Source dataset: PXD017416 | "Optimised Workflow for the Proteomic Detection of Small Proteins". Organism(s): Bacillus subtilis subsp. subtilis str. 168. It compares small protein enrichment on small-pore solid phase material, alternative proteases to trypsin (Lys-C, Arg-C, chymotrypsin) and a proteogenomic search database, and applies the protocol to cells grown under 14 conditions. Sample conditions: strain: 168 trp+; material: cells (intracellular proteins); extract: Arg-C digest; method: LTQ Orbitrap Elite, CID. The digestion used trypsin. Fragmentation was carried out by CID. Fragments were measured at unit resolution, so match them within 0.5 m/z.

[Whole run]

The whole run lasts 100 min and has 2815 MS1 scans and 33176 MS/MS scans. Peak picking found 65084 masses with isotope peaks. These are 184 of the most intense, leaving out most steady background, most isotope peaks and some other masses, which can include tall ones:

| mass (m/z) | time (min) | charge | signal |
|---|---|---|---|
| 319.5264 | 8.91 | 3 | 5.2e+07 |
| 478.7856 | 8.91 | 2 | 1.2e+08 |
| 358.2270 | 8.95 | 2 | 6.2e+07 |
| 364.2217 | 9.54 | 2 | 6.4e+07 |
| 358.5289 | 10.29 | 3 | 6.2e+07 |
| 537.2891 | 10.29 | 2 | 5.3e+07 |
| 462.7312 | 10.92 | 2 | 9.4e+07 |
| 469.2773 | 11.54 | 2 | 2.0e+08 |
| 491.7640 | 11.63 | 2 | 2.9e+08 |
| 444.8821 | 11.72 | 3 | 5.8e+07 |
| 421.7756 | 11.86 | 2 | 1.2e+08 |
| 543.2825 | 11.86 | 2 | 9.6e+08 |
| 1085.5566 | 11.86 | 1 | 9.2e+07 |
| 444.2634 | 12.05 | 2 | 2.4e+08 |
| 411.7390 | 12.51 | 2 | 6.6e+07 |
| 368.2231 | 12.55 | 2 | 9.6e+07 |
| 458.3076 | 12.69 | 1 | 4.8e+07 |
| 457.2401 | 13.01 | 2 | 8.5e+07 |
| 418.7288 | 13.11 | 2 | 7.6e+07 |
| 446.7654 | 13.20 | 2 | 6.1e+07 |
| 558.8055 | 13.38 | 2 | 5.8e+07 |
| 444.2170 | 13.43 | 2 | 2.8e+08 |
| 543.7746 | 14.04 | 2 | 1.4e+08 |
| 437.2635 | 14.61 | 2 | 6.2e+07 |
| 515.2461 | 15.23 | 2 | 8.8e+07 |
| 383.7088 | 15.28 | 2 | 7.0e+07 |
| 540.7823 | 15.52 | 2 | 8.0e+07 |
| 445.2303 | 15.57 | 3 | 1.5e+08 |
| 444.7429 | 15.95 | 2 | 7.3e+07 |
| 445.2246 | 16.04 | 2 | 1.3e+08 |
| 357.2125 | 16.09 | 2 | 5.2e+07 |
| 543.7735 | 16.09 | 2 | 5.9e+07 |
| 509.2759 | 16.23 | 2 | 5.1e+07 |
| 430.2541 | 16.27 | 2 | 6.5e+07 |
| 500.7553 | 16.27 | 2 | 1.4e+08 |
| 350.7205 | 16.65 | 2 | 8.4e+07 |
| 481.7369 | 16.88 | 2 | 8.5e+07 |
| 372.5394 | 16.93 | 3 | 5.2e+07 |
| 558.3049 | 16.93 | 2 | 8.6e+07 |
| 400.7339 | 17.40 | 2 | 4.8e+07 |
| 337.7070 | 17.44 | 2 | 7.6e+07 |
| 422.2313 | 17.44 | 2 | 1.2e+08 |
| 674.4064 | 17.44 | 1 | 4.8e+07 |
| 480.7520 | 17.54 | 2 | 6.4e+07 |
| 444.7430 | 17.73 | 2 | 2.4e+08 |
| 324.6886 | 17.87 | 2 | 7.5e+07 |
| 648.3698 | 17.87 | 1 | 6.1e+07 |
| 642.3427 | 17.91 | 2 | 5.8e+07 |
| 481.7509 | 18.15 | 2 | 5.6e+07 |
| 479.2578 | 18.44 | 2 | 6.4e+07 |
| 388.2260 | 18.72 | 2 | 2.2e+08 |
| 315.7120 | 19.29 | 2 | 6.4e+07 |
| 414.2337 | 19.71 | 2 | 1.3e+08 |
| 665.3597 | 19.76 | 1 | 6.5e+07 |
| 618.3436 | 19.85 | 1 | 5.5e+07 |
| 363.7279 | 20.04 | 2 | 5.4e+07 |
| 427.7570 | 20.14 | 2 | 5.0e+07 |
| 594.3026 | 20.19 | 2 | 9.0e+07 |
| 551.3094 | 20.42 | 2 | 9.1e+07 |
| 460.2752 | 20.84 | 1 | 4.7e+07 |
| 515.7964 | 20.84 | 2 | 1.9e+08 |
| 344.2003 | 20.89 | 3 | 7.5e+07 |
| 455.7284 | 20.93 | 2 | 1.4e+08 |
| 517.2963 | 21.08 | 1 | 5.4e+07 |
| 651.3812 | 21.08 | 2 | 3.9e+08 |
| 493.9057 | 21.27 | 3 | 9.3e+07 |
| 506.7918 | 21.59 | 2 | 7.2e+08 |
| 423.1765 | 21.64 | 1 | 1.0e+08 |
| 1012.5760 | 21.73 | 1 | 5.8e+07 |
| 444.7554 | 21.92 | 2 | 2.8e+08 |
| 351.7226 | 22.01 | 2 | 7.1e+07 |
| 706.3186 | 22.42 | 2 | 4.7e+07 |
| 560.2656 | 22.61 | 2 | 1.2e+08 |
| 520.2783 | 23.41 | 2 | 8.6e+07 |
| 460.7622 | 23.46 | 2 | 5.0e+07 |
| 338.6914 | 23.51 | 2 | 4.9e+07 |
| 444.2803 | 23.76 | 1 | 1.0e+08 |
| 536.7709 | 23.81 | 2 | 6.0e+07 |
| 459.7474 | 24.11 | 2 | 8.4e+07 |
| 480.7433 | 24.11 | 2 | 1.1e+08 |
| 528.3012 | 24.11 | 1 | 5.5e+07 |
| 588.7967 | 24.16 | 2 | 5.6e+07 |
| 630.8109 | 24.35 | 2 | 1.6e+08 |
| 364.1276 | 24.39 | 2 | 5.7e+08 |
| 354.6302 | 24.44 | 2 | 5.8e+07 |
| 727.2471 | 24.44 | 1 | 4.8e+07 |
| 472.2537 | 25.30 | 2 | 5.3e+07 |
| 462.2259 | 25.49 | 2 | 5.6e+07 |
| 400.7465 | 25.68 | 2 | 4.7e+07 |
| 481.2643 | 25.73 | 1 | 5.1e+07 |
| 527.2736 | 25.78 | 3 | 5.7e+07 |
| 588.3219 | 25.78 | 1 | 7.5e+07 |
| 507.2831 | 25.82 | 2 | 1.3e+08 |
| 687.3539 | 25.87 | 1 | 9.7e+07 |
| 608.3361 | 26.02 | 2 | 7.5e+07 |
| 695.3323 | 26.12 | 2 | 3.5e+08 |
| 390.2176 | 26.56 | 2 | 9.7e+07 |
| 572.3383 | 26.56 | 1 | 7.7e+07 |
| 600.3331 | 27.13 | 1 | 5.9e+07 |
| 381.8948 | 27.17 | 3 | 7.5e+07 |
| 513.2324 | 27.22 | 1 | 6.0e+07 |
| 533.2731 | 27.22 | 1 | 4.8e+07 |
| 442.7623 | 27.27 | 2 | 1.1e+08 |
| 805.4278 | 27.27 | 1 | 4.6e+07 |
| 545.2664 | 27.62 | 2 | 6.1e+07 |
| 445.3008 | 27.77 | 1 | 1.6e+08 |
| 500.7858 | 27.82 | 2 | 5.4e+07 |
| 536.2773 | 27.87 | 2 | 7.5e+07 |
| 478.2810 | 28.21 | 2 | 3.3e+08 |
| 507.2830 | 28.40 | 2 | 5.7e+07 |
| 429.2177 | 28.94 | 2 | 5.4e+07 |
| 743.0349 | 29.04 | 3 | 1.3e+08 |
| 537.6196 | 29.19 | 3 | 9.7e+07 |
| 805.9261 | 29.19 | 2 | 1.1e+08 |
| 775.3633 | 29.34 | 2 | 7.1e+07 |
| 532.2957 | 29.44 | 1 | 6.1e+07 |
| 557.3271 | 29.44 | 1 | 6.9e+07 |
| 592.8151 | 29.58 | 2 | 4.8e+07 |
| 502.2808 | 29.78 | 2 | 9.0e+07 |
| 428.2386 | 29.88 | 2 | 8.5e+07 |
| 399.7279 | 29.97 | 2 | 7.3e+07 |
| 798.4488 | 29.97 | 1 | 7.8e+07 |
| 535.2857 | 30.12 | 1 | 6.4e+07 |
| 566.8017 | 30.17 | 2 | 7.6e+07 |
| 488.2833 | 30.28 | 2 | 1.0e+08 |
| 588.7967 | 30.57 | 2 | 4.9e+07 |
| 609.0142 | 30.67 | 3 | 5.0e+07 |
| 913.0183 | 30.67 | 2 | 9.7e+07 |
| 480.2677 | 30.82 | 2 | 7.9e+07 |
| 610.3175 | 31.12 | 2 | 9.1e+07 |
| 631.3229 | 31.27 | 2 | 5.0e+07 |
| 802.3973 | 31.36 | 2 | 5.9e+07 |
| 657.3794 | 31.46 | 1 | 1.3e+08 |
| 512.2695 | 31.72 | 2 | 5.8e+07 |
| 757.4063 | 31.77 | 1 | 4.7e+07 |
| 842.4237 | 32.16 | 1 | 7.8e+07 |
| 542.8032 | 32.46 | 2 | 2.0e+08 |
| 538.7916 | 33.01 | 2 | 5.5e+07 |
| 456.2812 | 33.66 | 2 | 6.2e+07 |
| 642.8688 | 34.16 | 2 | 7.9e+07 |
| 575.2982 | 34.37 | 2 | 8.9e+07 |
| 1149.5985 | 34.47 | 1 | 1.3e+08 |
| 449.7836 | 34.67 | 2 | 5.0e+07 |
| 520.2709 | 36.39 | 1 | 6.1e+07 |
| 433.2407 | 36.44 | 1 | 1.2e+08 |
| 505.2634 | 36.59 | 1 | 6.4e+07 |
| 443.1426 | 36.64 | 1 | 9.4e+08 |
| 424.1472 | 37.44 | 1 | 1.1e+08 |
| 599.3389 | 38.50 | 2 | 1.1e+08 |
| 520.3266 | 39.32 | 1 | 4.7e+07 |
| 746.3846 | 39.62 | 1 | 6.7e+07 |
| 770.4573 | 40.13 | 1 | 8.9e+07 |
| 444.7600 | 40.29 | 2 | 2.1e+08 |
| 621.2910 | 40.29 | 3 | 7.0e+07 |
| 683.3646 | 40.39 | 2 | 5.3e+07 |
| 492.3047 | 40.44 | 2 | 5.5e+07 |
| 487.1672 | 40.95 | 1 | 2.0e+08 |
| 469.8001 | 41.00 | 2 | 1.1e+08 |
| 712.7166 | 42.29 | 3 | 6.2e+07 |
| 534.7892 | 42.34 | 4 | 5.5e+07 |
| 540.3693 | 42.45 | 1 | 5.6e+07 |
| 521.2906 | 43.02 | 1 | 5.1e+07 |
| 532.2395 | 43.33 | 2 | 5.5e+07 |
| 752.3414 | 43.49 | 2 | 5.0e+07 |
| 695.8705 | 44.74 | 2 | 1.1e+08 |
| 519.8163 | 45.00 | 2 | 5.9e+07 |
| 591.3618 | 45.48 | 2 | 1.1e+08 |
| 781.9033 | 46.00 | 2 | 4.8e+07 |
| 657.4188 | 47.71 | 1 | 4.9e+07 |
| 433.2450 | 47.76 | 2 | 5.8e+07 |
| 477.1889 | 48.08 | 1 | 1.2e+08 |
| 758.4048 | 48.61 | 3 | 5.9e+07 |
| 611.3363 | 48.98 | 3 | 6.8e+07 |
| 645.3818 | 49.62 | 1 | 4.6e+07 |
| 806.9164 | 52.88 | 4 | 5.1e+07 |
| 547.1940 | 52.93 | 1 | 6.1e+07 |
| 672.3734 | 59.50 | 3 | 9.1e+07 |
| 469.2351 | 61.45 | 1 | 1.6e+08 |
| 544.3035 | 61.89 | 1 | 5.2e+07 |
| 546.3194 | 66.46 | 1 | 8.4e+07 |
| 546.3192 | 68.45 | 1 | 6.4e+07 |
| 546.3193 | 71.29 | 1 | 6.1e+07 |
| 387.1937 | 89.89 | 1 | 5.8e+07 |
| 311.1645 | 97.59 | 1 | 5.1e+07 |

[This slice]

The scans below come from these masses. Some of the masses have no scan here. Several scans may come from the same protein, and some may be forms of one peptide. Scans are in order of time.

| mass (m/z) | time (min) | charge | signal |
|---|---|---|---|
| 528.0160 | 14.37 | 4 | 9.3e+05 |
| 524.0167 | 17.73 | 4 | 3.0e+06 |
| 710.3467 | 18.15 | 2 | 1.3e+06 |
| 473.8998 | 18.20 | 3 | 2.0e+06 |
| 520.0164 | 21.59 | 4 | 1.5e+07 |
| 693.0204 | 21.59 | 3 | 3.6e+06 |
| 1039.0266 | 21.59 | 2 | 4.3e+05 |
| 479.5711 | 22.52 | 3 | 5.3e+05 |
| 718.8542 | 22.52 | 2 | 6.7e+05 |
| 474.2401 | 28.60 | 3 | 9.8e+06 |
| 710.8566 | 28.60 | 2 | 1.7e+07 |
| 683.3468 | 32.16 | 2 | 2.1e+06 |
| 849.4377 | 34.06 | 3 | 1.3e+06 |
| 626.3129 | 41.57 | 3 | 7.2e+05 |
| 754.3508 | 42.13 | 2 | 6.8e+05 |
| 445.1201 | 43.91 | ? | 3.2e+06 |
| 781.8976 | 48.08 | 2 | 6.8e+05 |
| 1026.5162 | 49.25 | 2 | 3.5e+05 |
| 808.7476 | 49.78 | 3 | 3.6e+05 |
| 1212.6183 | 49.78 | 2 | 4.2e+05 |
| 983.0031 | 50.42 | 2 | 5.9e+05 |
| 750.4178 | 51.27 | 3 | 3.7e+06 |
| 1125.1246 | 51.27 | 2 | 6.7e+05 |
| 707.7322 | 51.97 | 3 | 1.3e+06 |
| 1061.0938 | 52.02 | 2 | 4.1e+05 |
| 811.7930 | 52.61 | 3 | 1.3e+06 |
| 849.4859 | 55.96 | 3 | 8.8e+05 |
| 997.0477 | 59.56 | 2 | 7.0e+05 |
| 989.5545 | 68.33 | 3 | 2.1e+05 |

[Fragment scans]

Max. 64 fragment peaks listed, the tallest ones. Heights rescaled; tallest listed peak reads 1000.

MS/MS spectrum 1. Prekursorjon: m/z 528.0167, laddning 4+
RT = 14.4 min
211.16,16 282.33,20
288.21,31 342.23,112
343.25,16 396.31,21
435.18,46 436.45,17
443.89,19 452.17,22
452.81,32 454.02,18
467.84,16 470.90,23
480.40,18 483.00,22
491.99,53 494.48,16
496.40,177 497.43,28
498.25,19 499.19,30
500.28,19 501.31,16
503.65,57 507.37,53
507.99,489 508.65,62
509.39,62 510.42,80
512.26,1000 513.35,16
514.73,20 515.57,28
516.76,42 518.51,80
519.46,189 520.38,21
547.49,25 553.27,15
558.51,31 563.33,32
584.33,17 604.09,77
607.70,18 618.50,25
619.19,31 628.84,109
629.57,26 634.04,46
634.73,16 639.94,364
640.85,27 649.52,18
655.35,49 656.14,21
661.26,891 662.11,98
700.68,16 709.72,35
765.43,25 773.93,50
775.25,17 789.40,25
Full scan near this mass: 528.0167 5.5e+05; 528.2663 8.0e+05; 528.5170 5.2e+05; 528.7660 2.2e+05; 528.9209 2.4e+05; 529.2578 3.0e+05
Candidate sequences: {"KPGM(+15.99)SRDDLVSTNEKIM(+15.99)R": 0.95}
From: Malate dehydrogenase (mdh, P49814)
Fragment matches:
| m/z | ion |
|---|---|
| 435.18 | y3 |
| 563.33 | y4 |
| 547.49 | y9(2+) |
| 628.84 | y16(3+) |
| 773.93 | b14(2+) |
| 499.19 | b5-H2O |
| 510.42 | b14-H2O(3+) |
| 661.26 | y11(2+) or y17(3+) |

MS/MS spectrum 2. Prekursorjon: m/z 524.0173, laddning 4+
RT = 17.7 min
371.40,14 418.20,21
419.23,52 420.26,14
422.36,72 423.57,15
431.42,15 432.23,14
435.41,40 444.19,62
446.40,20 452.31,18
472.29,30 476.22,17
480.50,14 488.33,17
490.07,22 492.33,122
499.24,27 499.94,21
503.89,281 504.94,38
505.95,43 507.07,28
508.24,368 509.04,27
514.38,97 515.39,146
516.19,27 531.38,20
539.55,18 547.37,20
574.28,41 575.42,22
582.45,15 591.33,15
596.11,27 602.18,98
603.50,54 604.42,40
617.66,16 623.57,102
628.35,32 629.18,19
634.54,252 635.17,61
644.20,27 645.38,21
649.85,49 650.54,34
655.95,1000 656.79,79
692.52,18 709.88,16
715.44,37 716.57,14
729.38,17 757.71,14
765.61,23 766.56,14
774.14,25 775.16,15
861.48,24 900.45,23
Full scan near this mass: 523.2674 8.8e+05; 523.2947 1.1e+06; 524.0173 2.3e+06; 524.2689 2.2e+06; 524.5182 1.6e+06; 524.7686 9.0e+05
Candidate sequences: {"KPGM(+15.99)SRDDLVSTNEKIMR": 0.80, "KPGMSRDDLVSTNEKIM(+15.99)R": 0.10}
These differ only in where the modification sits.
From: Malate dehydrogenase (mdh, P49814)
Fragment matches (first sequence):
| m/z | ion |
|---|---|
| 419.23 | y3 |
| 623.57 | y16(3+) |
| 655.95 | y17(3+) |
| 602.18 | b11(2+) |
| 499.24 | b5-H2O |
| 420.26 | y3 13C |

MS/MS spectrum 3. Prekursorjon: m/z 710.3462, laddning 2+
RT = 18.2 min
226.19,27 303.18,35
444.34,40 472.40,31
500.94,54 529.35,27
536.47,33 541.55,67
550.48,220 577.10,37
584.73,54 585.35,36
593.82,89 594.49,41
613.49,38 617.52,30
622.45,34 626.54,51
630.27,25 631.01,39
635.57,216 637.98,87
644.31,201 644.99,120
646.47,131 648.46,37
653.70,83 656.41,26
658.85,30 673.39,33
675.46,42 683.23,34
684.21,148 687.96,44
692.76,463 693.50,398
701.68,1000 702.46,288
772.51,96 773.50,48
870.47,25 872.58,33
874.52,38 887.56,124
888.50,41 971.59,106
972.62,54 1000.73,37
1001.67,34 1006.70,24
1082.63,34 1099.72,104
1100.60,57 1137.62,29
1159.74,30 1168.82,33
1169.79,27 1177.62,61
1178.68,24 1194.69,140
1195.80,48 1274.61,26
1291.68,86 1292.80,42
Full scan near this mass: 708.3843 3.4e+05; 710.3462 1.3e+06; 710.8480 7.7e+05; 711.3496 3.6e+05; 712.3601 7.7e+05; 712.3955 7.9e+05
Candidate sequences: {"KPGMSRDDLVSTN": 0.99}
From: Malate dehydrogenase (mdh, P49814)
Fragment matches:
| m/z | ion |
|---|---|
| 648.46 | y6 |
| 1006.70 | y9 |
| 1137.62 | y10 |
| 1194.69 | y11 |
| 1291.68 | y12 |
| 646.47 | y12(2+) |
| 226.19 | b2 |
| 772.51 | b7 |
| 887.56 | b8 |
| 1000.73 | b9 |
| 1099.72 | b10 |
| 550.48 | b10(2+) |
| 593.82 | b11(2+) |
| 303.18 | y3-H2O |
| 1177.62 | y11-NH3 |
| 1274.61 | y12-NH3 |
| 870.47 | b8-NH3 |
| 1082.63 | b10-NH3 |
| 1168.82 | b11-H2O |
| 635.57 | b12-H2O(2+) |
| 701.68 | parent-H2O(2+) |
| 773.50 | b7 13C |
| 888.50 | b8 13C |
| 1100.60 | b10 13C |
| 1178.68 | y11-NH3 13C |
| 1195.80 | y11 13C |
| 1292.80 | y12 13C |

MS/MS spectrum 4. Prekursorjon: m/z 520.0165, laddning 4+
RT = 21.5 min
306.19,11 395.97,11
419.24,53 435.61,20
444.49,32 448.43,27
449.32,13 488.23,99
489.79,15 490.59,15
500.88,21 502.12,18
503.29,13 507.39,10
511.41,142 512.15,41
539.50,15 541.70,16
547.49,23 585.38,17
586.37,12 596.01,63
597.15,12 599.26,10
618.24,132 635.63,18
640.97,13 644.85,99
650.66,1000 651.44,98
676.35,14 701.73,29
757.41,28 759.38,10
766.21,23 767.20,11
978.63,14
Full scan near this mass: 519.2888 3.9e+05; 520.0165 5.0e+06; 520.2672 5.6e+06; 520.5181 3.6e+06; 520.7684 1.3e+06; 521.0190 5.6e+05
Candidate sequences: {"KPGMSRDDLVSTNEKIMR": 0.99}
From: Malate dehydrogenase (mdh, P49814)
Fragment matches:
| m/z | ion |
|---|---|
| 419.24 | y3 |
| 547.49 | y4 |
| 596.01 | y10(2+) |
| 618.24 | y16(3+) |
| 650.66 | y17(3+) |
| 444.49 | b8(2+) |
| 500.88 | b9(2+) |
| 766.21 | b14(2+) |
| 511.41 | b14(3+) |

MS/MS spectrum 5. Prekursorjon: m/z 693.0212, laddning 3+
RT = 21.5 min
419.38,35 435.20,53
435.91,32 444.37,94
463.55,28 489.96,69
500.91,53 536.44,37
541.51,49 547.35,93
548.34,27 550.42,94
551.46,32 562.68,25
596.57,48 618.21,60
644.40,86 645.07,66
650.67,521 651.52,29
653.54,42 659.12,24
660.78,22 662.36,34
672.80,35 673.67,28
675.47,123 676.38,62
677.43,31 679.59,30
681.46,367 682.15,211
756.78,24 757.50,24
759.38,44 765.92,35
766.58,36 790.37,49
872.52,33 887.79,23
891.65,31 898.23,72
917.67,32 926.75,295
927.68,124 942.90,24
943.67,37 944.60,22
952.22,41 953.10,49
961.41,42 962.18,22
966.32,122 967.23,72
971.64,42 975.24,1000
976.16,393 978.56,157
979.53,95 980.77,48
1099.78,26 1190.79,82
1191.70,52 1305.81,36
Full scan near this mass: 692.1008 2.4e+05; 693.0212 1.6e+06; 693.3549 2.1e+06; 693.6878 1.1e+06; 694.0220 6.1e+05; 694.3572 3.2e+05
Same neutral mass as scan 4, in a different charge state and at about the same time. Shared peaks include that scan's b8(2+), b9(2+), b14(2+), y3, y4 and y17(3+).
Candidate sequences: {"KPGMSRDDLVSTNEKIMR": 0.99}
From: Malate dehydrogenase (mdh, P49814)
Fragment matches:
| m/z | ion |
|---|---|
| 419.38 | y3 |
| 547.35 | y4 |
| 790.37 | y6 |
| 978.56 | y8 |
| 1190.79 | y10 |
| 1305.81 | y11 |
| 653.54 | y11(2+) |
| 926.75 | y16(2+) |
| 975.24 | y17(2+) |
| 650.67 | y17(3+) |
| 444.37 | b8(2+) |
| 500.91 | b9(2+) |
| 550.42 | b10(2+) |
| 765.92 | b14(2+) |
| 952.22 | b17(2+) |
| 644.40 | b12(2+) or y11-H2O(2+) |
| 966.32 | y17-H2O(2+) or y17-NH3(2+) |
| 548.34 | y4 13C |
| 979.53 | y8 13C |
| 1191.70 | y10 13C |

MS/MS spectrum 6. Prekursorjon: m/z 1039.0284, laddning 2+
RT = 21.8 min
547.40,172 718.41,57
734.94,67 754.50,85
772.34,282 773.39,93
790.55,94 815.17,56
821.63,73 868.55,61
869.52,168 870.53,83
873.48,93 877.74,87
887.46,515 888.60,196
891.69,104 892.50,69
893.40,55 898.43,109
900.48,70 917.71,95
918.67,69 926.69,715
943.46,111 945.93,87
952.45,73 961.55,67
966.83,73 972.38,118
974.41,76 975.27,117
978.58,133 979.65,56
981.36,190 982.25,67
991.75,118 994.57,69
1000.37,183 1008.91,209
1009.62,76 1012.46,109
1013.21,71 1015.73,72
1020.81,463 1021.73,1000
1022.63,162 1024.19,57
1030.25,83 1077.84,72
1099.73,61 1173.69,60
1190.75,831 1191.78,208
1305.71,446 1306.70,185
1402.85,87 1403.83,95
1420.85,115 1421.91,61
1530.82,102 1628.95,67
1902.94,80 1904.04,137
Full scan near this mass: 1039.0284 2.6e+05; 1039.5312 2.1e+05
Same neutral mass as scan 5, at another charge and at about the same time. Shared peaks include that scan's y4, y6, y8, y10, y11, y16(2+) and y17(2+).
Candidate sequences: {"KPGMSRDDLVSTNEKIMR": 0.99}
From: Malate dehydrogenase (mdh, P49814)
Fragment matches:
| m/z | ion |
|---|---|
| 547.40 | y4 |
| 790.55 | y6 |
| 891.69 | y7 |
| 978.58 | y8 |
| 1190.75 | y10 |
| 1305.71 | y11 |
| 1420.85 | y12 |
| 926.69 | y16(2+) |
| 975.27 | y17(2+) |
| 772.34 | b7 |
| 887.46 | b8 |
| 1099.73 | b10 |
| 1530.82 | b14 |
| 1902.94 | b17 |
| 873.48 | y7-H2O |
| 961.55 | y8-NH3 |
| 1173.69 | y10-NH3 |
| 1402.85 | y12-H2O |
| 1403.83 | y12-NH3 |
| 917.71 | y16-H2O(2+) |
| 754.50 | b7-H2O |
| 869.52 | b8-H2O |
| 1030.25 | parent-H2O(2+) |
| 773.39 | b7 13C |
| 888.60 | b8 13C |
| 892.50 | y7 13C |
| 979.65 | y8 13C |
| 1191.78 | y10 13C |
| 1306.70 | y11 13C |
| 1421.91 | y12 13C |

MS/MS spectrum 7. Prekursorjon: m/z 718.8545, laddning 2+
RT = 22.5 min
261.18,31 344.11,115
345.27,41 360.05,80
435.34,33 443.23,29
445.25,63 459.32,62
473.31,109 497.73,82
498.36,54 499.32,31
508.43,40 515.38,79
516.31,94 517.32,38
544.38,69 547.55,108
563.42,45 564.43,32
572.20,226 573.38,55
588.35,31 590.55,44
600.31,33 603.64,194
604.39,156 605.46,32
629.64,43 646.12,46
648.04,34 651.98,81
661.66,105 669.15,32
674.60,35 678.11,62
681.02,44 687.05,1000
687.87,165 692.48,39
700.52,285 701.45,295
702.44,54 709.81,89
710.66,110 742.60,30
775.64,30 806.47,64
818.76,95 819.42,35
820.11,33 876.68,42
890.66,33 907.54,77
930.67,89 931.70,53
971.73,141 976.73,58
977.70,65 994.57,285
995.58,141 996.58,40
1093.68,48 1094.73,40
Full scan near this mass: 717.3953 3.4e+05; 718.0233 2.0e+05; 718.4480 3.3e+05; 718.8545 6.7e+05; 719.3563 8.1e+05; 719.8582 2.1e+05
Against scan 1, this peptide measures about 672.34 Da lighter. Recurring here: scan 1's y3, y4 and y9(2+).
Candidate sequences: {"DDLVSTNEKIM(+15.99)R": 0.99}
From: Malate dehydrogenase (mdh, P49814)
Fragment matches:
| m/z | ion |
|---|---|
| 435.34 | y3 |
| 563.42 | y4 |
| 692.48 | y5 |
| 806.47 | y6 |
| 907.54 | y7 |
| 994.57 | y8 |
| 497.73 | y8(2+) |
| 1093.68 | y9 |
| 547.55 | y9(2+) |
| 661.66 | y11(2+) |
| 344.11 | b3 |
| 443.23 | b4 |
| 709.81 | parent-H2O(2+) |
| 995.58 | y8 13C |
| 1094.73 | y9 13C |

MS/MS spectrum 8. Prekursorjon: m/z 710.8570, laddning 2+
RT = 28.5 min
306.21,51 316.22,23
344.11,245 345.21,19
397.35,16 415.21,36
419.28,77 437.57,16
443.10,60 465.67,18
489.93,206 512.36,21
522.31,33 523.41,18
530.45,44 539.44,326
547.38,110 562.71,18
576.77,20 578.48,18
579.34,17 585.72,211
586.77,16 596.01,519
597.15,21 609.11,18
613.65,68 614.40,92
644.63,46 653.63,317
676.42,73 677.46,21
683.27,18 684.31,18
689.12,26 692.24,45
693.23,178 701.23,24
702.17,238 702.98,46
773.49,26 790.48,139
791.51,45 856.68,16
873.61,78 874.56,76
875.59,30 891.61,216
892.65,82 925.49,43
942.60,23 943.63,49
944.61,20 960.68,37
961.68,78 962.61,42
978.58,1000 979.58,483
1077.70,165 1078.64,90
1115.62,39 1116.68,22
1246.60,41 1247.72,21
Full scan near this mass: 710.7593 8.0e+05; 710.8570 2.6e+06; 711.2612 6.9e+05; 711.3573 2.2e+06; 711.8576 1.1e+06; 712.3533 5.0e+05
Compared with scan 7, the neutral mass is about 16.00 Da lighter. Shared peaks include scan 7's b3. Shifted by that mass: scan 7's y3 to 419.28, y4 to 547.38, y5 to 676.42, y6 to 790.48, y7 to 891.61.
Candidate sequences: {"DDLVSTNEKIMR": 0.99}
From: Malate dehydrogenase (mdh, P49814)
Fragment matches:
| m/z | ion |
|---|---|
| 306.21 | y2 |
| 419.28 | y3 |
| 547.38 | y4 |
| 676.42 | y5 |
| 790.48 | y6 |
| 891.61 | y7 |
| 978.58 | y8 |
| 489.93 | y8(2+) |
| 1077.70 | y9 |
| 539.44 | y9(2+) |
| 596.01 | y10(2+) |
| 653.63 | y11(2+) |
| 344.11 | b3 |
| 1115.62 | b10 |
| 1246.60 | b11 |
| 773.49 | y6-NH3 |
| 873.61 | y7-H2O |
| 960.68 | y8-H2O |
| 512.36 | b5-H2O |
| 316.22 | a3 |
| 415.21 | a4 |
| 702.17 | parent-H2O(2+) |
| 677.46 | y5 13C |
| 791.51 | y6 13C |
| 892.65 | y7 13C |
| 979.58 | y8 13C |
| 1078.64 | y9 13C |
| 1116.68 | b10 13C |
| 1247.72 | b11 13C |

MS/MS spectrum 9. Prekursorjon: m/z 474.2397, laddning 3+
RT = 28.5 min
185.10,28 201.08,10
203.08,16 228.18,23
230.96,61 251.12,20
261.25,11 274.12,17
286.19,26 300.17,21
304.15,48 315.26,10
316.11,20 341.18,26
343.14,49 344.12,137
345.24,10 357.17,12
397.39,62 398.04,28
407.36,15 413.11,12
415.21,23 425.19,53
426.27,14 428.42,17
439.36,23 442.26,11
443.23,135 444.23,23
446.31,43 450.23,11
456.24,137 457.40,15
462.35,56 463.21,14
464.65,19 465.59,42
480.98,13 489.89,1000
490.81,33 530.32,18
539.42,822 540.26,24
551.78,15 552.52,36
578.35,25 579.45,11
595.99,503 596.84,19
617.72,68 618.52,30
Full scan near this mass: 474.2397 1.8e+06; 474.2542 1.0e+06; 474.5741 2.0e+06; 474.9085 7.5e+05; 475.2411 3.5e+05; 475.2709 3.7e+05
The same neutral mass as scan 8, in a different charge state and at about the same time. Recurring here: scan 8's b3, y8(2+), y9(2+) and y10(2+).
Candidate sequences: {"DDLVSTNEKIMR": 0.90}
From: Malate dehydrogenase (mdh, P49814)
Fragment matches:
| m/z | ion |
|---|---|
| 446.31 | y7(2+) |
| 489.89 | y8(2+) |
| 539.42 | y9(2+) |
| 595.99 | y10(2+) |
| 230.96 | b2 |
| 344.12 | b3 |
| 443.23 | b4 |
| 425.19 | b4-H2O |
| 426.27 | b4-H2O 13C |
| 444.23 | b4 13C |

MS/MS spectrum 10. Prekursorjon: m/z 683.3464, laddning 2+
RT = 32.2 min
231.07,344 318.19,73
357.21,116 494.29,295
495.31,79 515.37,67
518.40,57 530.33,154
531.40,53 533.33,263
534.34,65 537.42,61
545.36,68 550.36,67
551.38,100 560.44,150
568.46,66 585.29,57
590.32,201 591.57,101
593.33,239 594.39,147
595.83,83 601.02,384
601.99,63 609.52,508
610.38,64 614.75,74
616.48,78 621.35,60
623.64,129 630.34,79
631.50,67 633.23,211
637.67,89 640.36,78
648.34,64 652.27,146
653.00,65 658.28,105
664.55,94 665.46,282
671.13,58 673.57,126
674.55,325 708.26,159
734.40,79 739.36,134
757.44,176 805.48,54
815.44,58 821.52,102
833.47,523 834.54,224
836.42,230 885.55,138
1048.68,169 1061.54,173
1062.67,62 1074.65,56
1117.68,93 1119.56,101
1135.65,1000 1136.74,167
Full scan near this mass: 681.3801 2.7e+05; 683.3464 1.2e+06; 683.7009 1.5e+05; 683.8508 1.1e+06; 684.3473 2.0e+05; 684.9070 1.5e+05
Candidate sequences: {"SVTQEIVKYSPD": 0.99}
From: Malate dehydrogenase (mdh, P49814)
Fragment matches:
| m/z | ion |
|---|---|
| 231.07 | y2 |
| 318.19 | y3 |
| 609.52 | y5 |
| 708.26 | y6 |
| 821.52 | y7 |
| 590.32 | y10(2+) |
| 545.36 | b5 |
| 658.28 | b6 |
| 757.44 | b7 |
| 885.55 | b8 |
| 1048.68 | b9 |
| 1135.65 | b10 |
| 1061.54 | y9-NH3 |
| 640.36 | b6-H2O |
| 739.36 | b7-H2O |
| 1117.68 | b10-H2O |
| 630.34 | a6 |
| 674.55 | parent-H2O(2+) |
| 610.38 | y5 13C |
| 1062.67 | y9-NH3 13C |
| 1136.74 | b10 13C |

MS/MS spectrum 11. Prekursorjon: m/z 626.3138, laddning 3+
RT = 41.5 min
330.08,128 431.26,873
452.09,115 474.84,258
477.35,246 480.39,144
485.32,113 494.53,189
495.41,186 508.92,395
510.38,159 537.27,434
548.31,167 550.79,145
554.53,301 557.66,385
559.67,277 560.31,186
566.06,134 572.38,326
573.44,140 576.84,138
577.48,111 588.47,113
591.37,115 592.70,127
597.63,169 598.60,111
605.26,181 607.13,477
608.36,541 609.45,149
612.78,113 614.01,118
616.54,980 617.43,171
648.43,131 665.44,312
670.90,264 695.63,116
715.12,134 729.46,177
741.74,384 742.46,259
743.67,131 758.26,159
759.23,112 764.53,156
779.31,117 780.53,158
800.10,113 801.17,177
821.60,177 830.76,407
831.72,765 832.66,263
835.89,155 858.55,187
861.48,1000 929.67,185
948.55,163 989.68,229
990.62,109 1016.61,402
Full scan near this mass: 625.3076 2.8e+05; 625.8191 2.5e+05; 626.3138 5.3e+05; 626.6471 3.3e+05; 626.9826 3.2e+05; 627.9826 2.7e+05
Candidate sequences: {"GKALDMLEASPVQGFDAK": 0.99}
From: Malate dehydrogenase (mdh, P49814)
Fragment matches:
| m/z | ion |
|---|---|
| 480.39 | y4 |
| 537.27 | y5 |
| 665.44 | y6 |
| 764.53 | y7 |
| 861.48 | y8 |
| 948.55 | y9 |
| 474.84 | y9(2+) |
| 510.38 | y10(2+) |
| 485.32 | b5 |
| 616.54 | b6 |
| 729.46 | b7 |
| 858.55 | b8 |
| 1016.61 | b10 |
| 508.92 | b10(2+) |
| 557.66 | b11(2+) |
| 607.13 | b12(2+) |
| 670.90 | b13(2+) |
| 830.76 | b16(2+) |
| 648.43 | y6-NH3 |
| 821.60 | b16-H2O(2+) |
| 617.43 | b6 13C |

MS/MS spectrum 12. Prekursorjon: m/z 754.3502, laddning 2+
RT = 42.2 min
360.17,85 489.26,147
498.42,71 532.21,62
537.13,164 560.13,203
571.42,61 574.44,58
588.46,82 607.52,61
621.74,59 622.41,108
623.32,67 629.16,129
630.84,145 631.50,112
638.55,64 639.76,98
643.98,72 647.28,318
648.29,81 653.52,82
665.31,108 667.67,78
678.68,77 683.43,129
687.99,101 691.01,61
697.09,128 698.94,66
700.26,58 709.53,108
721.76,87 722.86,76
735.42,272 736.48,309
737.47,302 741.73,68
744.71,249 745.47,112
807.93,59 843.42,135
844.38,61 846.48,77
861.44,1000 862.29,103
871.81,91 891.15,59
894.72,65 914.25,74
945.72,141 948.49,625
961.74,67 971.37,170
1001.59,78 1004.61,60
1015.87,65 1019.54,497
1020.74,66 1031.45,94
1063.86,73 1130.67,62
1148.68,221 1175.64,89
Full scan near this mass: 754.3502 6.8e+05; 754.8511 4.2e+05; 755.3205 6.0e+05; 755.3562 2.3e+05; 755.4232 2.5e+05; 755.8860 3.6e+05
Against scan 11, this peptide measures about 369.23 Da lighter. Shared peaks include scan 11's y5, y6, y8 and y9. Shifted by that mass: scan 11's b7 to 360.17 (b3 here), b8 to 489.26 (b4 here), b10 to 647.28 (b6 here).
Candidate sequences: {"DMLEASPVQGFDAK": 0.99}
From: Malate dehydrogenase (mdh, P49814)
Fragment matches:
| m/z | ion |
|---|---|
| 537.13 | y5 |
| 665.31 | y6 |
| 861.44 | y8 |
| 948.49 | y9 |
| 1019.54 | y10 |
| 1148.68 | y11 |
| 631.50 | y12(2+) |
| 697.09 | y13(2+) |
| 360.17 | b3 |
| 489.26 | b4 |
| 560.13 | b5 |
| 647.28 | b6 |
| 843.42 | b8 |
| 971.37 | b9 |
| 1175.64 | b11 |
| 1001.59 | y10-H2O |
| 1130.67 | y11-H2O |
| 687.99 | y13-H2O(2+) |
| 532.21 | a5 |
| 862.29 | y8 13C |
| 1020.74 | y10 13C |

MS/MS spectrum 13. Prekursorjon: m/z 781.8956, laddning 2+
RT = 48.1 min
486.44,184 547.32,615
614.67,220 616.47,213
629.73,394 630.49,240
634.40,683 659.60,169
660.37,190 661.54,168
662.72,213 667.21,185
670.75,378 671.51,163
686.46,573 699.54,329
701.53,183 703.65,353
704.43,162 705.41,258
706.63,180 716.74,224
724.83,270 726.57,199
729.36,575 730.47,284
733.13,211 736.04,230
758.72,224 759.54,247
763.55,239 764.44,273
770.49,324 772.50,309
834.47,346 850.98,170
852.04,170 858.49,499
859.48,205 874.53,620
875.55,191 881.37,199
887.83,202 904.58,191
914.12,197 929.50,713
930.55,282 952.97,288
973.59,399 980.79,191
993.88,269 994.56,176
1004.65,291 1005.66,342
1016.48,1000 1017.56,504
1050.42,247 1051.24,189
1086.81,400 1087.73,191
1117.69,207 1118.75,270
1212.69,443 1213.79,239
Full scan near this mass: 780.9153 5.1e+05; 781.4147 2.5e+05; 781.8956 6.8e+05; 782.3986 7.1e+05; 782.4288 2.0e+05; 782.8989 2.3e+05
Compared with scan 11, this peptide measures about 314.14 Da lighter. The peaks in common include that scan's b7, b8 and b10. Shifted by that mass: that scan's y8 to 547.32 (y5 here), y9 to 634.40 (y6 here).
Candidate sequences: {"GKALDMLEASPVQGF": 0.99}
From: Malate dehydrogenase (mdh, P49814)
Fragment matches:
| m/z | ion |
|---|---|
| 547.32 | y5 |
| 634.40 | y6 |
| 705.41 | y7 |
| 834.47 | y8 |
| 729.36 | b7 |
| 858.49 | b8 |
| 929.50 | b9 |
| 1016.48 | b10 |
| 1212.69 | b12 |
| 699.54 | b14(2+) |
| 730.47 | b7 13C |
| 859.48 | b8 13C |
| 930.55 | b9 13C |
| 1017.56 | b10 13C |
| 1213.79 | b12 13C |

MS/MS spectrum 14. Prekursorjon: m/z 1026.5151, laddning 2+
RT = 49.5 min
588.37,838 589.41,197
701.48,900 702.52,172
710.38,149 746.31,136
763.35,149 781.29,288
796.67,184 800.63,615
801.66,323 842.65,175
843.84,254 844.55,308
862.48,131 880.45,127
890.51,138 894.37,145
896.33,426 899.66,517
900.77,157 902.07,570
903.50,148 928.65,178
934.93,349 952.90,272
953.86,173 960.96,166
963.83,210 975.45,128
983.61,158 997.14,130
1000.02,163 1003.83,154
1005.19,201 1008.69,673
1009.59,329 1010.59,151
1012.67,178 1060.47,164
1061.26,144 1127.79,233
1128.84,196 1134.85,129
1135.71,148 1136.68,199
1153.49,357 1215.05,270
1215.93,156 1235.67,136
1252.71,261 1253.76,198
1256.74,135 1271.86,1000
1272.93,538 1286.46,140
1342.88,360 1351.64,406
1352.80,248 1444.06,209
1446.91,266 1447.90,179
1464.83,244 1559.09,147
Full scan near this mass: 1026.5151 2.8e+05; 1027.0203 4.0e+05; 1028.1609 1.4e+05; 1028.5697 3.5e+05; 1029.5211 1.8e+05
Candidate sequences: {"SNYEDTAGSDIVVITAGIAR": 0.99}
From: Malate dehydrogenase (mdh, P49814)
Fragment matches:
| m/z | ion |
|---|---|
| 588.37 | y6 |
| 701.48 | y7 |
| 800.63 | y8 |
| 899.66 | y9 |
| 1012.67 | y10 |
| 1127.79 | y11 |
| 1215.05 | y12 |
| 1271.86 | y13 |
| 1342.88 | y14 |
| 1444.06 | y15 |
| 1559.09 | y16 |
| 844.55 | y17(2+) |
| 710.38 | b6 |
| 781.29 | b7 |
| 1153.49 | b11 |
| 1252.71 | b12 |
| 1351.64 | b13 |
| 1464.83 | b14 |
| 763.35 | b7-H2O |
| 1235.67 | b12-NH3 |
| 1446.91 | b14-H2O |
| 589.41 | y6 13C |
| 702.52 | y7 13C |
| 801.66 | y8 13C |
| 900.77 | y9 13C |
| 1128.84 | y11 13C |
| 1215.93 | y12 13C |
| 1253.76 | b12 13C |
| 1272.93 | y13 13C |
| 1352.80 | b13 13C |
| 1447.90 | b14-H2O 13C |

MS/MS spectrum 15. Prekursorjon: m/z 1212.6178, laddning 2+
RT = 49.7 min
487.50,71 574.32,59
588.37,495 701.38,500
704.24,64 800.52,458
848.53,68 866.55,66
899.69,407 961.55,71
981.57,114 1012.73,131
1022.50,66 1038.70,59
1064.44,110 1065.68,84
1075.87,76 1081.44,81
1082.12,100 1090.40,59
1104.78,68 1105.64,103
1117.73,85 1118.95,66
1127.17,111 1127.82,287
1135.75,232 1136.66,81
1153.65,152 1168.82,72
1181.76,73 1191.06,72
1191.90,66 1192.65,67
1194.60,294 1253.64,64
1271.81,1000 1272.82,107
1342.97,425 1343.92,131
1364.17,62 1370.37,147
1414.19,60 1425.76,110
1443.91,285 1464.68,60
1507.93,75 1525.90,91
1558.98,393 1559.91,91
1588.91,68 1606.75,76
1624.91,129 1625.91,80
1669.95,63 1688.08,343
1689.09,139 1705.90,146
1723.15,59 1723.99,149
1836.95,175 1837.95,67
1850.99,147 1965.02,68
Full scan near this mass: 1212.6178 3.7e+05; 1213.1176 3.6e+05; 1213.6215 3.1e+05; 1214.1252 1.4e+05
Relative to scan 14, this peptide measures about 372.21 Da heavier. The peaks in common include that scan's y8, y9, y10, y11, y13, y14, y15 and y16. Moved by the same mass: that scan's b7 to 1153.65 (b11 here), b11 to 1525.90 (b15 here), b12 to 1624.91 (b16 here), b13 to 1723.99 (b17 here), b14 to 1836.95 (b18 here).
Candidate sequences: {"ITGTSNYEDTAGSDIVVITAGIAR": 0.99}
From: Malate dehydrogenase (mdh, P49814)
Fragment matches:
| m/z | ion |
|---|---|
| 487.50 | y5 |
| 588.37 | y6 |
| 701.38 | y7 |
| 800.52 | y8 |
| 899.69 | y9 |
| 1012.73 | y10 |
| 1127.82 | y11 |
| 1271.81 | y13 |
| 1342.97 | y14 |
| 1443.91 | y15 |
| 1558.98 | y16 |
| 1688.08 | y17 |
| 1850.99 | y18 |
| 1965.02 | y19 |
| 1105.64 | y22(2+) |
| 574.32 | b6 |
| 866.55 | b8 |
| 981.57 | b9 |
| 1153.65 | b11 |
| 1525.90 | b15 |
| 1624.91 | b16 |
| 1723.99 | b17 |
| 1836.95 | b18 |
| 1253.64 | y13-H2O |
| 1669.95 | y17-H2O |
| 848.53 | b8-H2O |
| 1064.44 | b10-H2O |
| 1135.75 | b11-H2O |
| 1192.65 | b12-H2O |
| 1507.93 | b15-H2O |
| 1606.75 | b16-H2O |
| 1705.90 | b17-H2O |
| 1272.82 | y13 13C |
| 1343.92 | y14 13C |
| 1559.91 | y16 13C |
| 1625.91 | b16 13C |
| 1689.09 | y17 13C |
| 1837.95 | b18 13C |

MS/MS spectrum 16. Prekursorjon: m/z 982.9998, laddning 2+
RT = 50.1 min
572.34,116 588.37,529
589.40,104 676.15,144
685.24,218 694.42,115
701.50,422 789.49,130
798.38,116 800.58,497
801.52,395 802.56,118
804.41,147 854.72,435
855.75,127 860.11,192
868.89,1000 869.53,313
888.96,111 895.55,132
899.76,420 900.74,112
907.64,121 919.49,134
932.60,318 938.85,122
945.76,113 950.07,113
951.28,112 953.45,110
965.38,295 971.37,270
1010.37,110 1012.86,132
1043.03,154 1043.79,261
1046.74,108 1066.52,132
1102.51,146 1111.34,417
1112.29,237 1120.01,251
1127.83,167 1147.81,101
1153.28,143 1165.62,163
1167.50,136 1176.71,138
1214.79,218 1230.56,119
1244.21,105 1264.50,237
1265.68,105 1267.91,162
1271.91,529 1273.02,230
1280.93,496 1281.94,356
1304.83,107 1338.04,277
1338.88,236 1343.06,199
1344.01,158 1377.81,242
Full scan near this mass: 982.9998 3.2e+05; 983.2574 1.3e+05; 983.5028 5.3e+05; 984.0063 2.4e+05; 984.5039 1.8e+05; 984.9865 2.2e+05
Compared with scan 14, this peptide measures about 87.03 Da lighter. Shared peaks include that scan's y6, y7, y8, y9, y10, y11, y12 and y13. Shifted by that mass: scan 14's b7 to 694.42 (b6 here), b11 to 1066.52 (b10 here), b12 to 1165.62 (b11 here), b13 to 1264.50 (b12 here), b14 to 1377.81 (b13 here).
Candidate sequences: {"NYEDTAGSDIVVITAGIAR": 0.99}
From: Malate dehydrogenase (mdh, P49814)
Fragment matches:
| m/z | ion |
|---|---|
| 588.37 | y6 |
| 701.50 | y7 |
| 800.58 | y8 |
| 899.76 | y9 |
| 1012.86 | y10 |
| 1127.83 | y11 |
| 1214.79 | y12 |
| 1271.91 | y13 |
| 694.42 | b6 |
| 953.45 | b9 |
| 1066.52 | b10 |
| 1165.62 | b11 |
| 1264.50 | b12 |
| 1377.81 | b13 |
| 589.40 | y6 13C |
| 900.74 | y9 13C |
| 1265.68 | b12 13C |
| 1273.02 | y13 13C |

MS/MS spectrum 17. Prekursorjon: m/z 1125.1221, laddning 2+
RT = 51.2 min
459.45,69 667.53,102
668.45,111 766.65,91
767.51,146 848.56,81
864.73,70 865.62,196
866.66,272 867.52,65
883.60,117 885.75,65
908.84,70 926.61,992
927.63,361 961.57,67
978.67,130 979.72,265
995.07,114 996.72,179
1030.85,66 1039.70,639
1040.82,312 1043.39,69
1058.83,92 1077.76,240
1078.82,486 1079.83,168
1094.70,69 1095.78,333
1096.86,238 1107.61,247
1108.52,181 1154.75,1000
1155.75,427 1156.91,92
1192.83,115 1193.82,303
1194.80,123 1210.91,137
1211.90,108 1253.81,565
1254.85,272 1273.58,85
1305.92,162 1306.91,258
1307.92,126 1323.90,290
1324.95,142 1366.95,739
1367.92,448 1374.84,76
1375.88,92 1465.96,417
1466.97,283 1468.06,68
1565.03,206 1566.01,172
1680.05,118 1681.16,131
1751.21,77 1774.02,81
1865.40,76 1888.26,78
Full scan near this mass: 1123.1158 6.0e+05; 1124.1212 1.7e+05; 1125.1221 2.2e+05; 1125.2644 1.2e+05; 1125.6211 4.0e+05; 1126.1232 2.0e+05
Candidate sequences: {"QKELADVVLVDIPQLENPTK": 0.99}
From: Malate dehydrogenase (mdh, P49814)
Fragment matches:
| m/z | ion |
|---|---|
| 459.45 | y4 |
| 926.61 | y8 |
| 1039.70 | y9 |
| 1154.75 | y10 |
| 1253.81 | y11 |
| 1366.95 | y12 |
| 1465.96 | y13 |
| 1565.03 | y14 |
| 1680.05 | y15 |
| 1751.21 | y16 |
| 883.60 | b8 |
| 996.72 | b9 |
| 1095.78 | b10 |
| 1210.91 | b11 |
| 1323.90 | b12 |
| 667.53 | b6-H2O |
| 668.45 | b6-NH3 |
| 767.51 | b7-NH3 |
| 865.62 | b8-H2O |
| 866.66 | b8-NH3 |
| 978.67 | b9-H2O |
| 979.72 | b9-NH3 |
| 1077.76 | b10-H2O |
| 1192.83 | b11-H2O |
| 1305.92 | b12-H2O |
| 1306.91 | b12-NH3 |
| 1774.02 | b16-NH3 |
| 1888.26 | b17-NH3 |
| 1043.39 | b19-H2O(2+) |
| 867.52 | b8-NH3 13C |
| 927.63 | y8 13C |
| 1040.82 | y9 13C |
| 1096.86 | b10 13C |
| 1155.75 | y10 13C |
| 1211.90 | b11 13C |
| 1254.85 | y11 13C |
| 1307.92 | b12-NH3 13C |
| 1324.95 | b12 13C |
| 1367.92 | y12 13C |
| 1466.97 | y13 13C |
| 1566.01 | y14 13C |
| 1681.16 | y15 13C |

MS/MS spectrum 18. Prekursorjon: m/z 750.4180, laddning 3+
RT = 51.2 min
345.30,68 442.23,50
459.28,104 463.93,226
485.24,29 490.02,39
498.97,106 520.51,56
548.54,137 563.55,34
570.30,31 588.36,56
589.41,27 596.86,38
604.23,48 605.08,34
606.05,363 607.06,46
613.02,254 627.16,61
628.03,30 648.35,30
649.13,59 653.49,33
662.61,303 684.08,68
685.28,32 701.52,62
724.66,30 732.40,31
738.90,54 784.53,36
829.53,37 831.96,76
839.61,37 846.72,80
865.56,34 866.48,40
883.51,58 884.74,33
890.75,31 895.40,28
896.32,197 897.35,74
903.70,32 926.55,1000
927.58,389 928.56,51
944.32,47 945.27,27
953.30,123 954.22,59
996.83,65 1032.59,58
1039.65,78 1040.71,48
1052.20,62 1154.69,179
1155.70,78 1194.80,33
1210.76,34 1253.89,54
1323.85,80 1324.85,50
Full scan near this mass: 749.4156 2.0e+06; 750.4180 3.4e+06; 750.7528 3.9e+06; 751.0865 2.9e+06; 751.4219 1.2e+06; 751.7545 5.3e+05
The same neutral mass as scan 17, at another charge and at about the same time. The peaks in common include scan 17's b8, b11, b12, y4, y8, y9, y10 and y11.
Candidate sequences: {"QKELADVVLVDIPQLENPTK": 0.99}
From: Malate dehydrogenase (mdh, P49814)
Fragment matches:
| m/z | ion |
|---|---|
| 345.30 | y3 |
| 459.28 | y4 |
| 588.36 | y5 |
| 701.52 | y6 |
| 829.53 | y7 |
| 926.55 | y8 |
| 463.93 | y8(2+) |
| 1039.65 | y9 |
| 1154.69 | y10 |
| 1253.89 | y11 |
| 684.08 | y12(2+) |
| 784.53 | b7 |
| 883.51 | b8 |
| 498.97 | b9(2+) |
| 548.54 | b10(2+) |
| 1210.76 | b11 |
| 606.05 | b11(2+) |
| 1323.85 | b12 |
| 662.61 | b12(2+) |
| 896.32 | b16(2+) |
| 953.30 | b17(2+) |
| 865.56 | b8-H2O |
| 589.41 | y5 13C |
| 927.58 | y8 13C |
| 1040.71 | y9 13C |
| 1155.70 | y10 13C |
| 1324.85 | b12 13C |

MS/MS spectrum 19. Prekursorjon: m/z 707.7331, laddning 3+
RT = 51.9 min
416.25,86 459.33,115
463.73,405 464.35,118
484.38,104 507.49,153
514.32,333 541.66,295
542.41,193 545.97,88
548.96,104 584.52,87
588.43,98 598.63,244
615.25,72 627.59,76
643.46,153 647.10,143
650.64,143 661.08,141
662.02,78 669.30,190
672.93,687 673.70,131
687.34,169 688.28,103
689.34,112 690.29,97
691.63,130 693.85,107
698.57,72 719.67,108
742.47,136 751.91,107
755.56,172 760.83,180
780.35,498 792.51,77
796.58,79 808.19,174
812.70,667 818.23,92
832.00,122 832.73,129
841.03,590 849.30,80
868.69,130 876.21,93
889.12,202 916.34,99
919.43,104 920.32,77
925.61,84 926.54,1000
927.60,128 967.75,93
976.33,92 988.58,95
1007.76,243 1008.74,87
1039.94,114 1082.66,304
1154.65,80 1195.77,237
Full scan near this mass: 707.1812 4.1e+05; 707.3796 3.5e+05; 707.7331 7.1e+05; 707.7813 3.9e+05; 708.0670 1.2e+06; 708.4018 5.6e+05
Compared with scan 17, this peptide measures about 128.05 Da lighter. Recurring here: that scan's y4, y8 and y10. Shifted by that mass: scan 17's b8 to 755.56 (b7 here), b9 to 868.69 (b8 here), b10 to 967.75 (b9 here), b11 to 1082.66 (b10 here), b12 to 1195.77 (b11 here).
Candidate sequences: {"KELADVVLVDIPQLENPTK": 0.99}
From: Malate dehydrogenase (mdh, P49814)
Fragment matches:
| m/z | ion |
|---|---|
| 459.33 | y4 |
| 588.43 | y5 |
| 926.54 | y8 |
| 463.73 | y8(2+) |
| 1154.65 | y10 |
| 627.59 | y11(2+) |
| 876.21 | y16(2+) |
| 755.56 | b7 |
| 868.69 | b8 |
| 967.75 | b9 |
| 484.38 | b9(2+) |
| 1082.66 | b10 |
| 1195.77 | b11 |
| 598.63 | b11(2+) |
| 647.10 | b12(2+) |
| 889.12 | b16(2+) |
| 927.60 | y8 13C |

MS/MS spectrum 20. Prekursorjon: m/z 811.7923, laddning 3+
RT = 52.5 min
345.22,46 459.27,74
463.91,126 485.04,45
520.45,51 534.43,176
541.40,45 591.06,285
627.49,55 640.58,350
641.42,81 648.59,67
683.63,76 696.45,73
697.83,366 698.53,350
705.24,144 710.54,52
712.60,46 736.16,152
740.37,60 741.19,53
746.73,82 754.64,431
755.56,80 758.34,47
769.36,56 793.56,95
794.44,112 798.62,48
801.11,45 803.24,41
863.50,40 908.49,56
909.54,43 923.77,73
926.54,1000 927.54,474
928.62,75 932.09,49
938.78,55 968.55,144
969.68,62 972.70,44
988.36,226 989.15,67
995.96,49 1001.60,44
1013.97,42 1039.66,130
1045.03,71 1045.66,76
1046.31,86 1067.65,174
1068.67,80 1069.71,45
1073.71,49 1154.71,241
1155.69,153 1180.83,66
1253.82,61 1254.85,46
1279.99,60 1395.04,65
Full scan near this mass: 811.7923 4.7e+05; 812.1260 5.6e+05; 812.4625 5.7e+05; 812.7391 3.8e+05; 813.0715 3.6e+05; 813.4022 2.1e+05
Relative to scan 18, the neutral mass is about 184.12 Da heavier. Shared peaks include that scan's y3, y4, y8, y8(2+), y9, y10 and y11. Moved by the same mass, divided by the ion's charge: that scan's b7 to 968.55 (b9 here), b8 to 1067.65 (b10 here), b9(2+) to 591.06 (b11(2+) here), b10(2+) to 640.58 (b12(2+) here), b11(2+) to 697.83 (b13(2+) here).
Candidate sequences: {"IAQKELADVVLVDIPQLENPTK": 0.99}
From: Malate dehydrogenase (mdh, P49814)
Fragment matches:
| m/z | ion |
|---|---|
| 345.22 | y3 |
| 459.27 | y4 |
| 926.54 | y8 |
| 463.91 | y8(2+) |
| 1039.66 | y9 |
| 520.45 | y9(2+) |
| 1154.71 | y10 |
| 1253.82 | y11 |
| 627.49 | y11(2+) |
| 968.55 | b9 |
| 485.04 | b9(2+) |
| 1067.65 | b10 |
| 534.43 | b10(2+) |
| 1180.83 | b11 |
| 591.06 | b11(2+) |
| 1279.99 | b12 |
| 640.58 | b12(2+) |
| 697.83 | b13(2+) |
| 754.64 | b14(2+) |
| 803.24 | b15(2+) |
| 908.49 | y8-H2O |
| 794.44 | b15-H2O(2+) or b15-NH3(2+) |
| 988.36 | b18(2+) or y18-H2O(2+) |
| 927.54 | y8 13C |
| 969.68 | b9 13C |
| 1068.67 | b10 13C |
| 1155.69 | y10 13C |
| 1254.85 | y11 13C |

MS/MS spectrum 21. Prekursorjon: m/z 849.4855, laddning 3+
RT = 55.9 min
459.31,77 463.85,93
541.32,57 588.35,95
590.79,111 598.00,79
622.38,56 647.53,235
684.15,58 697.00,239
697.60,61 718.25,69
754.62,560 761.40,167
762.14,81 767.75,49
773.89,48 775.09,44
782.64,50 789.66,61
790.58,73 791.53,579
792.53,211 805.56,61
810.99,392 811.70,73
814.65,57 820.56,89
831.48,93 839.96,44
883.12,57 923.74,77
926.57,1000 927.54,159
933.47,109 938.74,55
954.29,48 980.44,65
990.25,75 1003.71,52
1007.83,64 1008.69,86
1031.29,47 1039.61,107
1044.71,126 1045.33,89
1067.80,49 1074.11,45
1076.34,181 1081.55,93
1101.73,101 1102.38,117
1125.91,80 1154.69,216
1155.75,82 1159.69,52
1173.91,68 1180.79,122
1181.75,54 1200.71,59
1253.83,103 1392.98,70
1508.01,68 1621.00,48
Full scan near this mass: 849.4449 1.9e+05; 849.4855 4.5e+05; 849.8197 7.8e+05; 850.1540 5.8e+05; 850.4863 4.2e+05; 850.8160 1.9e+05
Compared with scan 20, this peptide measures about 113.08 Da heavier. Shared peaks include scan 20's y4, y8, y8(2+), y9, y10 and y11. Moved by the same mass, divided by the ion's charge: scan 20's b9 to 1081.55 (b10 here), b10 to 1180.79 (b11 here), b10(2+) to 590.79 (b11(2+) here), b11(2+) to 647.53 (b12(2+) here), b12 to 1392.98 (b13 here).
Candidate sequences: {"LIAQKELADVVLVDIPQLENPTK": 0.99}
From: Malate dehydrogenase (mdh, P49814)
Fragment matches:
| m/z | ion |
|---|---|
| 459.31 | y4 |
| 588.35 | y5 |
| 926.57 | y8 |
| 463.85 | y8(2+) |
| 1039.61 | y9 |
| 1154.69 | y10 |
| 1253.83 | y11 |
| 684.15 | y12(2+) |
| 1081.55 | b10 |
| 1180.79 | b11 |
| 590.79 | b11(2+) |
| 647.53 | b12(2+) |
| 1392.98 | b13 |
| 697.00 | b13(2+) |
| 1508.01 | b14 |
| 754.62 | b14(2+) |
| 1621.00 | b15 |
| 810.99 | b15(2+) |
| 980.44 | b18(2+) |
| 1044.71 | b19(2+) |
| 1101.73 | b20(2+) |
| 1200.71 | b22(2+) |
| 831.48 | y15-H2O(2+) |
| 927.54 | y8 13C |
| 1155.75 | y10 13C |
| 1181.75 | b11 13C |

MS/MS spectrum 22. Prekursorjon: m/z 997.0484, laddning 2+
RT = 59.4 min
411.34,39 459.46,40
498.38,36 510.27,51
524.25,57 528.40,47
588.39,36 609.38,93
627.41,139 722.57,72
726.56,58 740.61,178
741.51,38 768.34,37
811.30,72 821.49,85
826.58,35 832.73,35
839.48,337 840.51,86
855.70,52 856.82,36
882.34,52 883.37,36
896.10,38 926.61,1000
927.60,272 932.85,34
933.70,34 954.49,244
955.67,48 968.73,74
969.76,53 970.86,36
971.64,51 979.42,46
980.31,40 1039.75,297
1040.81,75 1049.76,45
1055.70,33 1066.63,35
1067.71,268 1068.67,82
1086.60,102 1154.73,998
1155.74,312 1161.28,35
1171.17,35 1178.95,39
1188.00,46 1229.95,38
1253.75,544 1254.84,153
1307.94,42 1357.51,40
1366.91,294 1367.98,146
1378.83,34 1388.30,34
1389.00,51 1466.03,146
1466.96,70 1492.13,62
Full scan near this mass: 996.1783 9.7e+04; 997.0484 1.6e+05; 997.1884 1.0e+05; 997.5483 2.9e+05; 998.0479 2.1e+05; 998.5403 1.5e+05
Relative to scan 19, the neutral mass is about 128.10 Da lighter. Shared peaks include that scan's y4, y5, y8 and y10. Moved by the same mass: scan 19's b7 to 627.41 (b6 here), b8 to 740.61 (b7 here), b9 to 839.48 (b8 here), b10 to 954.49 (b9 here), b11 to 1067.71 (b10 here).
Candidate sequences: {"ELADVVLVDIPQLENPTK": 0.99}
From: Malate dehydrogenase (mdh, P49814)
Fragment matches:
| m/z | ion |
|---|---|
| 459.46 | y4 |
| 588.39 | y5 |
| 926.61 | y8 |
| 1039.75 | y9 |
| 1154.73 | y10 |
| 1253.75 | y11 |
| 1366.91 | y12 |
| 1466.03 | y13 |
| 528.40 | b5 |
| 627.41 | b6 |
| 740.61 | b7 |
| 839.48 | b8 |
| 954.49 | b9 |
| 1067.71 | b10 |
| 411.34 | b4-H2O |
| 510.27 | b5-H2O |
| 609.38 | b6-H2O |
| 722.57 | b7-H2O |
| 821.49 | b8-H2O |
| 1049.76 | b10-H2O |
| 741.51 | b7 13C |
| 840.51 | b8 13C |
| 927.60 | y8 13C |
| 955.67 | b9 13C |
| 1040.81 | y9 13C |
| 1068.67 | b10 13C |
| 1155.74 | y10 13C |
| 1254.84 | y11 13C |
| 1367.98 | y12 13C |
| 1466.96 | y13 13C |

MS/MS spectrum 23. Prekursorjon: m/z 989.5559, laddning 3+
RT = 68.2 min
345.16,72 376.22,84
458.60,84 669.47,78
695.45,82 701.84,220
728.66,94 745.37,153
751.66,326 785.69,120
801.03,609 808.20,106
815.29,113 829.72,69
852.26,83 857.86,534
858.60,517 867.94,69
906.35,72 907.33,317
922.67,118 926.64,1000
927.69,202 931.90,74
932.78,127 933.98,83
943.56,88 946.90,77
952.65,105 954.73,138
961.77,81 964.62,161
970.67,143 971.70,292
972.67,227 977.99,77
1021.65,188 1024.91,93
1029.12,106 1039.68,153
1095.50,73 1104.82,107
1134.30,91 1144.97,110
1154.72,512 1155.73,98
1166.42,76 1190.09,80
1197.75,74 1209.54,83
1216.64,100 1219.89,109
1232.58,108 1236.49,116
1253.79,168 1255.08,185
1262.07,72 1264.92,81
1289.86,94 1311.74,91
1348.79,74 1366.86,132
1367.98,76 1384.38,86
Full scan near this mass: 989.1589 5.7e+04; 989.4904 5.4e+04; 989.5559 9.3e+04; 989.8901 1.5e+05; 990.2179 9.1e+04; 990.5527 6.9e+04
Relative to scan 21, the neutral mass is about 420.21 Da heavier. The peaks in common include scan 21's y8, y9, y10 and y11. Moved by the same mass, divided by the ion's charge: that scan's b11(2+) to 801.03 (b15(2+) here), b12(2+) to 857.86 (b16(2+) here), b13(2+) to 907.33 (b17(2+) here), b14(2+) to 964.62 (b18(2+) here), b19(2+) to 1255.08 (b23(2+) here).
Candidate sequences: {"TTAFLIAQKELADVVLVDIPQLENPTK": 0.99}
From: Malate dehydrogenase (mdh, P49814)
Fragment matches:
| m/z | ion |
|---|---|
| 926.64 | y8 |
| 1039.68 | y9 |
| 1154.72 | y10 |
| 1253.79 | y11 |
| 1366.86 | y12 |
| 932.78 | y17(2+) |
| 751.66 | b14(2+) |
| 801.03 | b15(2+) |
| 857.86 | b16(2+) |
| 907.33 | b17(2+) |
| 964.62 | b18(2+) |
| 1255.08 | b23(2+) |
| 1311.74 | b24(2+) |
| 1348.79 | y12-H2O |
| 1264.92 | y23-H2O(2+) |
| 701.84 | b13(2+) or y19-H2O(3+) |
| 927.69 | y8 13C |
| 1155.73 | y10 13C |
| 1367.98 | y12 13C |

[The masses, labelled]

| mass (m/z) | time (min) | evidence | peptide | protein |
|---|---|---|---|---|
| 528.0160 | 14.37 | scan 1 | KPGM(+15.99)SRDDLVSTNEKIM(+15.99)R | mdh |
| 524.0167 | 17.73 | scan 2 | KPGM(+15.99)SRDDLVSTNEKIMR (site uncertain) | mdh |
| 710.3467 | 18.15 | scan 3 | KPGMSRDDLVSTN | mdh |
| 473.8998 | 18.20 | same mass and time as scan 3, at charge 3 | KPGMSRDDLVSTN | mdh |
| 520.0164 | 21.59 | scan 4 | KPGMSRDDLVSTNEKIMR | mdh |
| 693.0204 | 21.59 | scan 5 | KPGMSRDDLVSTNEKIMR | mdh |
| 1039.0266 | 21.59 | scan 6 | KPGMSRDDLVSTNEKIMR | mdh |
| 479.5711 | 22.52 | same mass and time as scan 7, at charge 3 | DDLVSTNEKIM(+15.99)R | mdh |
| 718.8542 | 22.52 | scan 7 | DDLVSTNEKIM(+15.99)R | mdh |
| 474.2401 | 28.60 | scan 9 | DDLVSTNEKIMR | mdh |
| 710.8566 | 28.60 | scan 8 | DDLVSTNEKIMR | mdh |
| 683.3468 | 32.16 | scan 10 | SVTQEIVKYSPD | mdh |
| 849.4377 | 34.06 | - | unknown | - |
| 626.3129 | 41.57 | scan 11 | GKALDMLEASPVQGFDAK | mdh |
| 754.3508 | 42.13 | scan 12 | DMLEASPVQGFDAK | mdh |
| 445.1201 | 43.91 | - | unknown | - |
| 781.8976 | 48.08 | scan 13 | GKALDMLEASPVQGF | mdh |
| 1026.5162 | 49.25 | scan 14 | SNYEDTAGSDIVVITAGIAR | mdh |
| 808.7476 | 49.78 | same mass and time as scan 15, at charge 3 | ITGTSNYEDTAGSDIVVITAGIAR | mdh |
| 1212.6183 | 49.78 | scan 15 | ITGTSNYEDTAGSDIVVITAGIAR | mdh |
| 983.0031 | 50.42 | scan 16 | NYEDTAGSDIVVITAGIAR | mdh |
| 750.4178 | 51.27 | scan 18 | QKELADVVLVDIPQLENPTK | mdh |
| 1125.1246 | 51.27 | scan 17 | QKELADVVLVDIPQLENPTK | mdh |
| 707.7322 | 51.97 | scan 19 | KELADVVLVDIPQLENPTK | mdh |
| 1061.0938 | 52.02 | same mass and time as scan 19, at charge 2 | KELADVVLVDIPQLENPTK | mdh |
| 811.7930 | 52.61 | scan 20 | IAQKELADVVLVDIPQLENPTK | mdh |
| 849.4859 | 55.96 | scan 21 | LIAQKELADVVLVDIPQLENPTK | mdh |
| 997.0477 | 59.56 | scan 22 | ELADVVLVDIPQLENPTK | mdh |
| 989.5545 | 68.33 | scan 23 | TTAFLIAQKELADVVLVDIPQLENPTK | mdh |

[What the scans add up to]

- Scans 1, 2, 3, 4, 5, 6, 7, 8, 9, 10, 11, 12, 13, 14, 15, 16, 17, 18, 19, 20, 21, 22 and 23: 16 peptides of Malate dehydrogenase (mdh, P49814). These scans cover residues 19-117 of its 312 residues.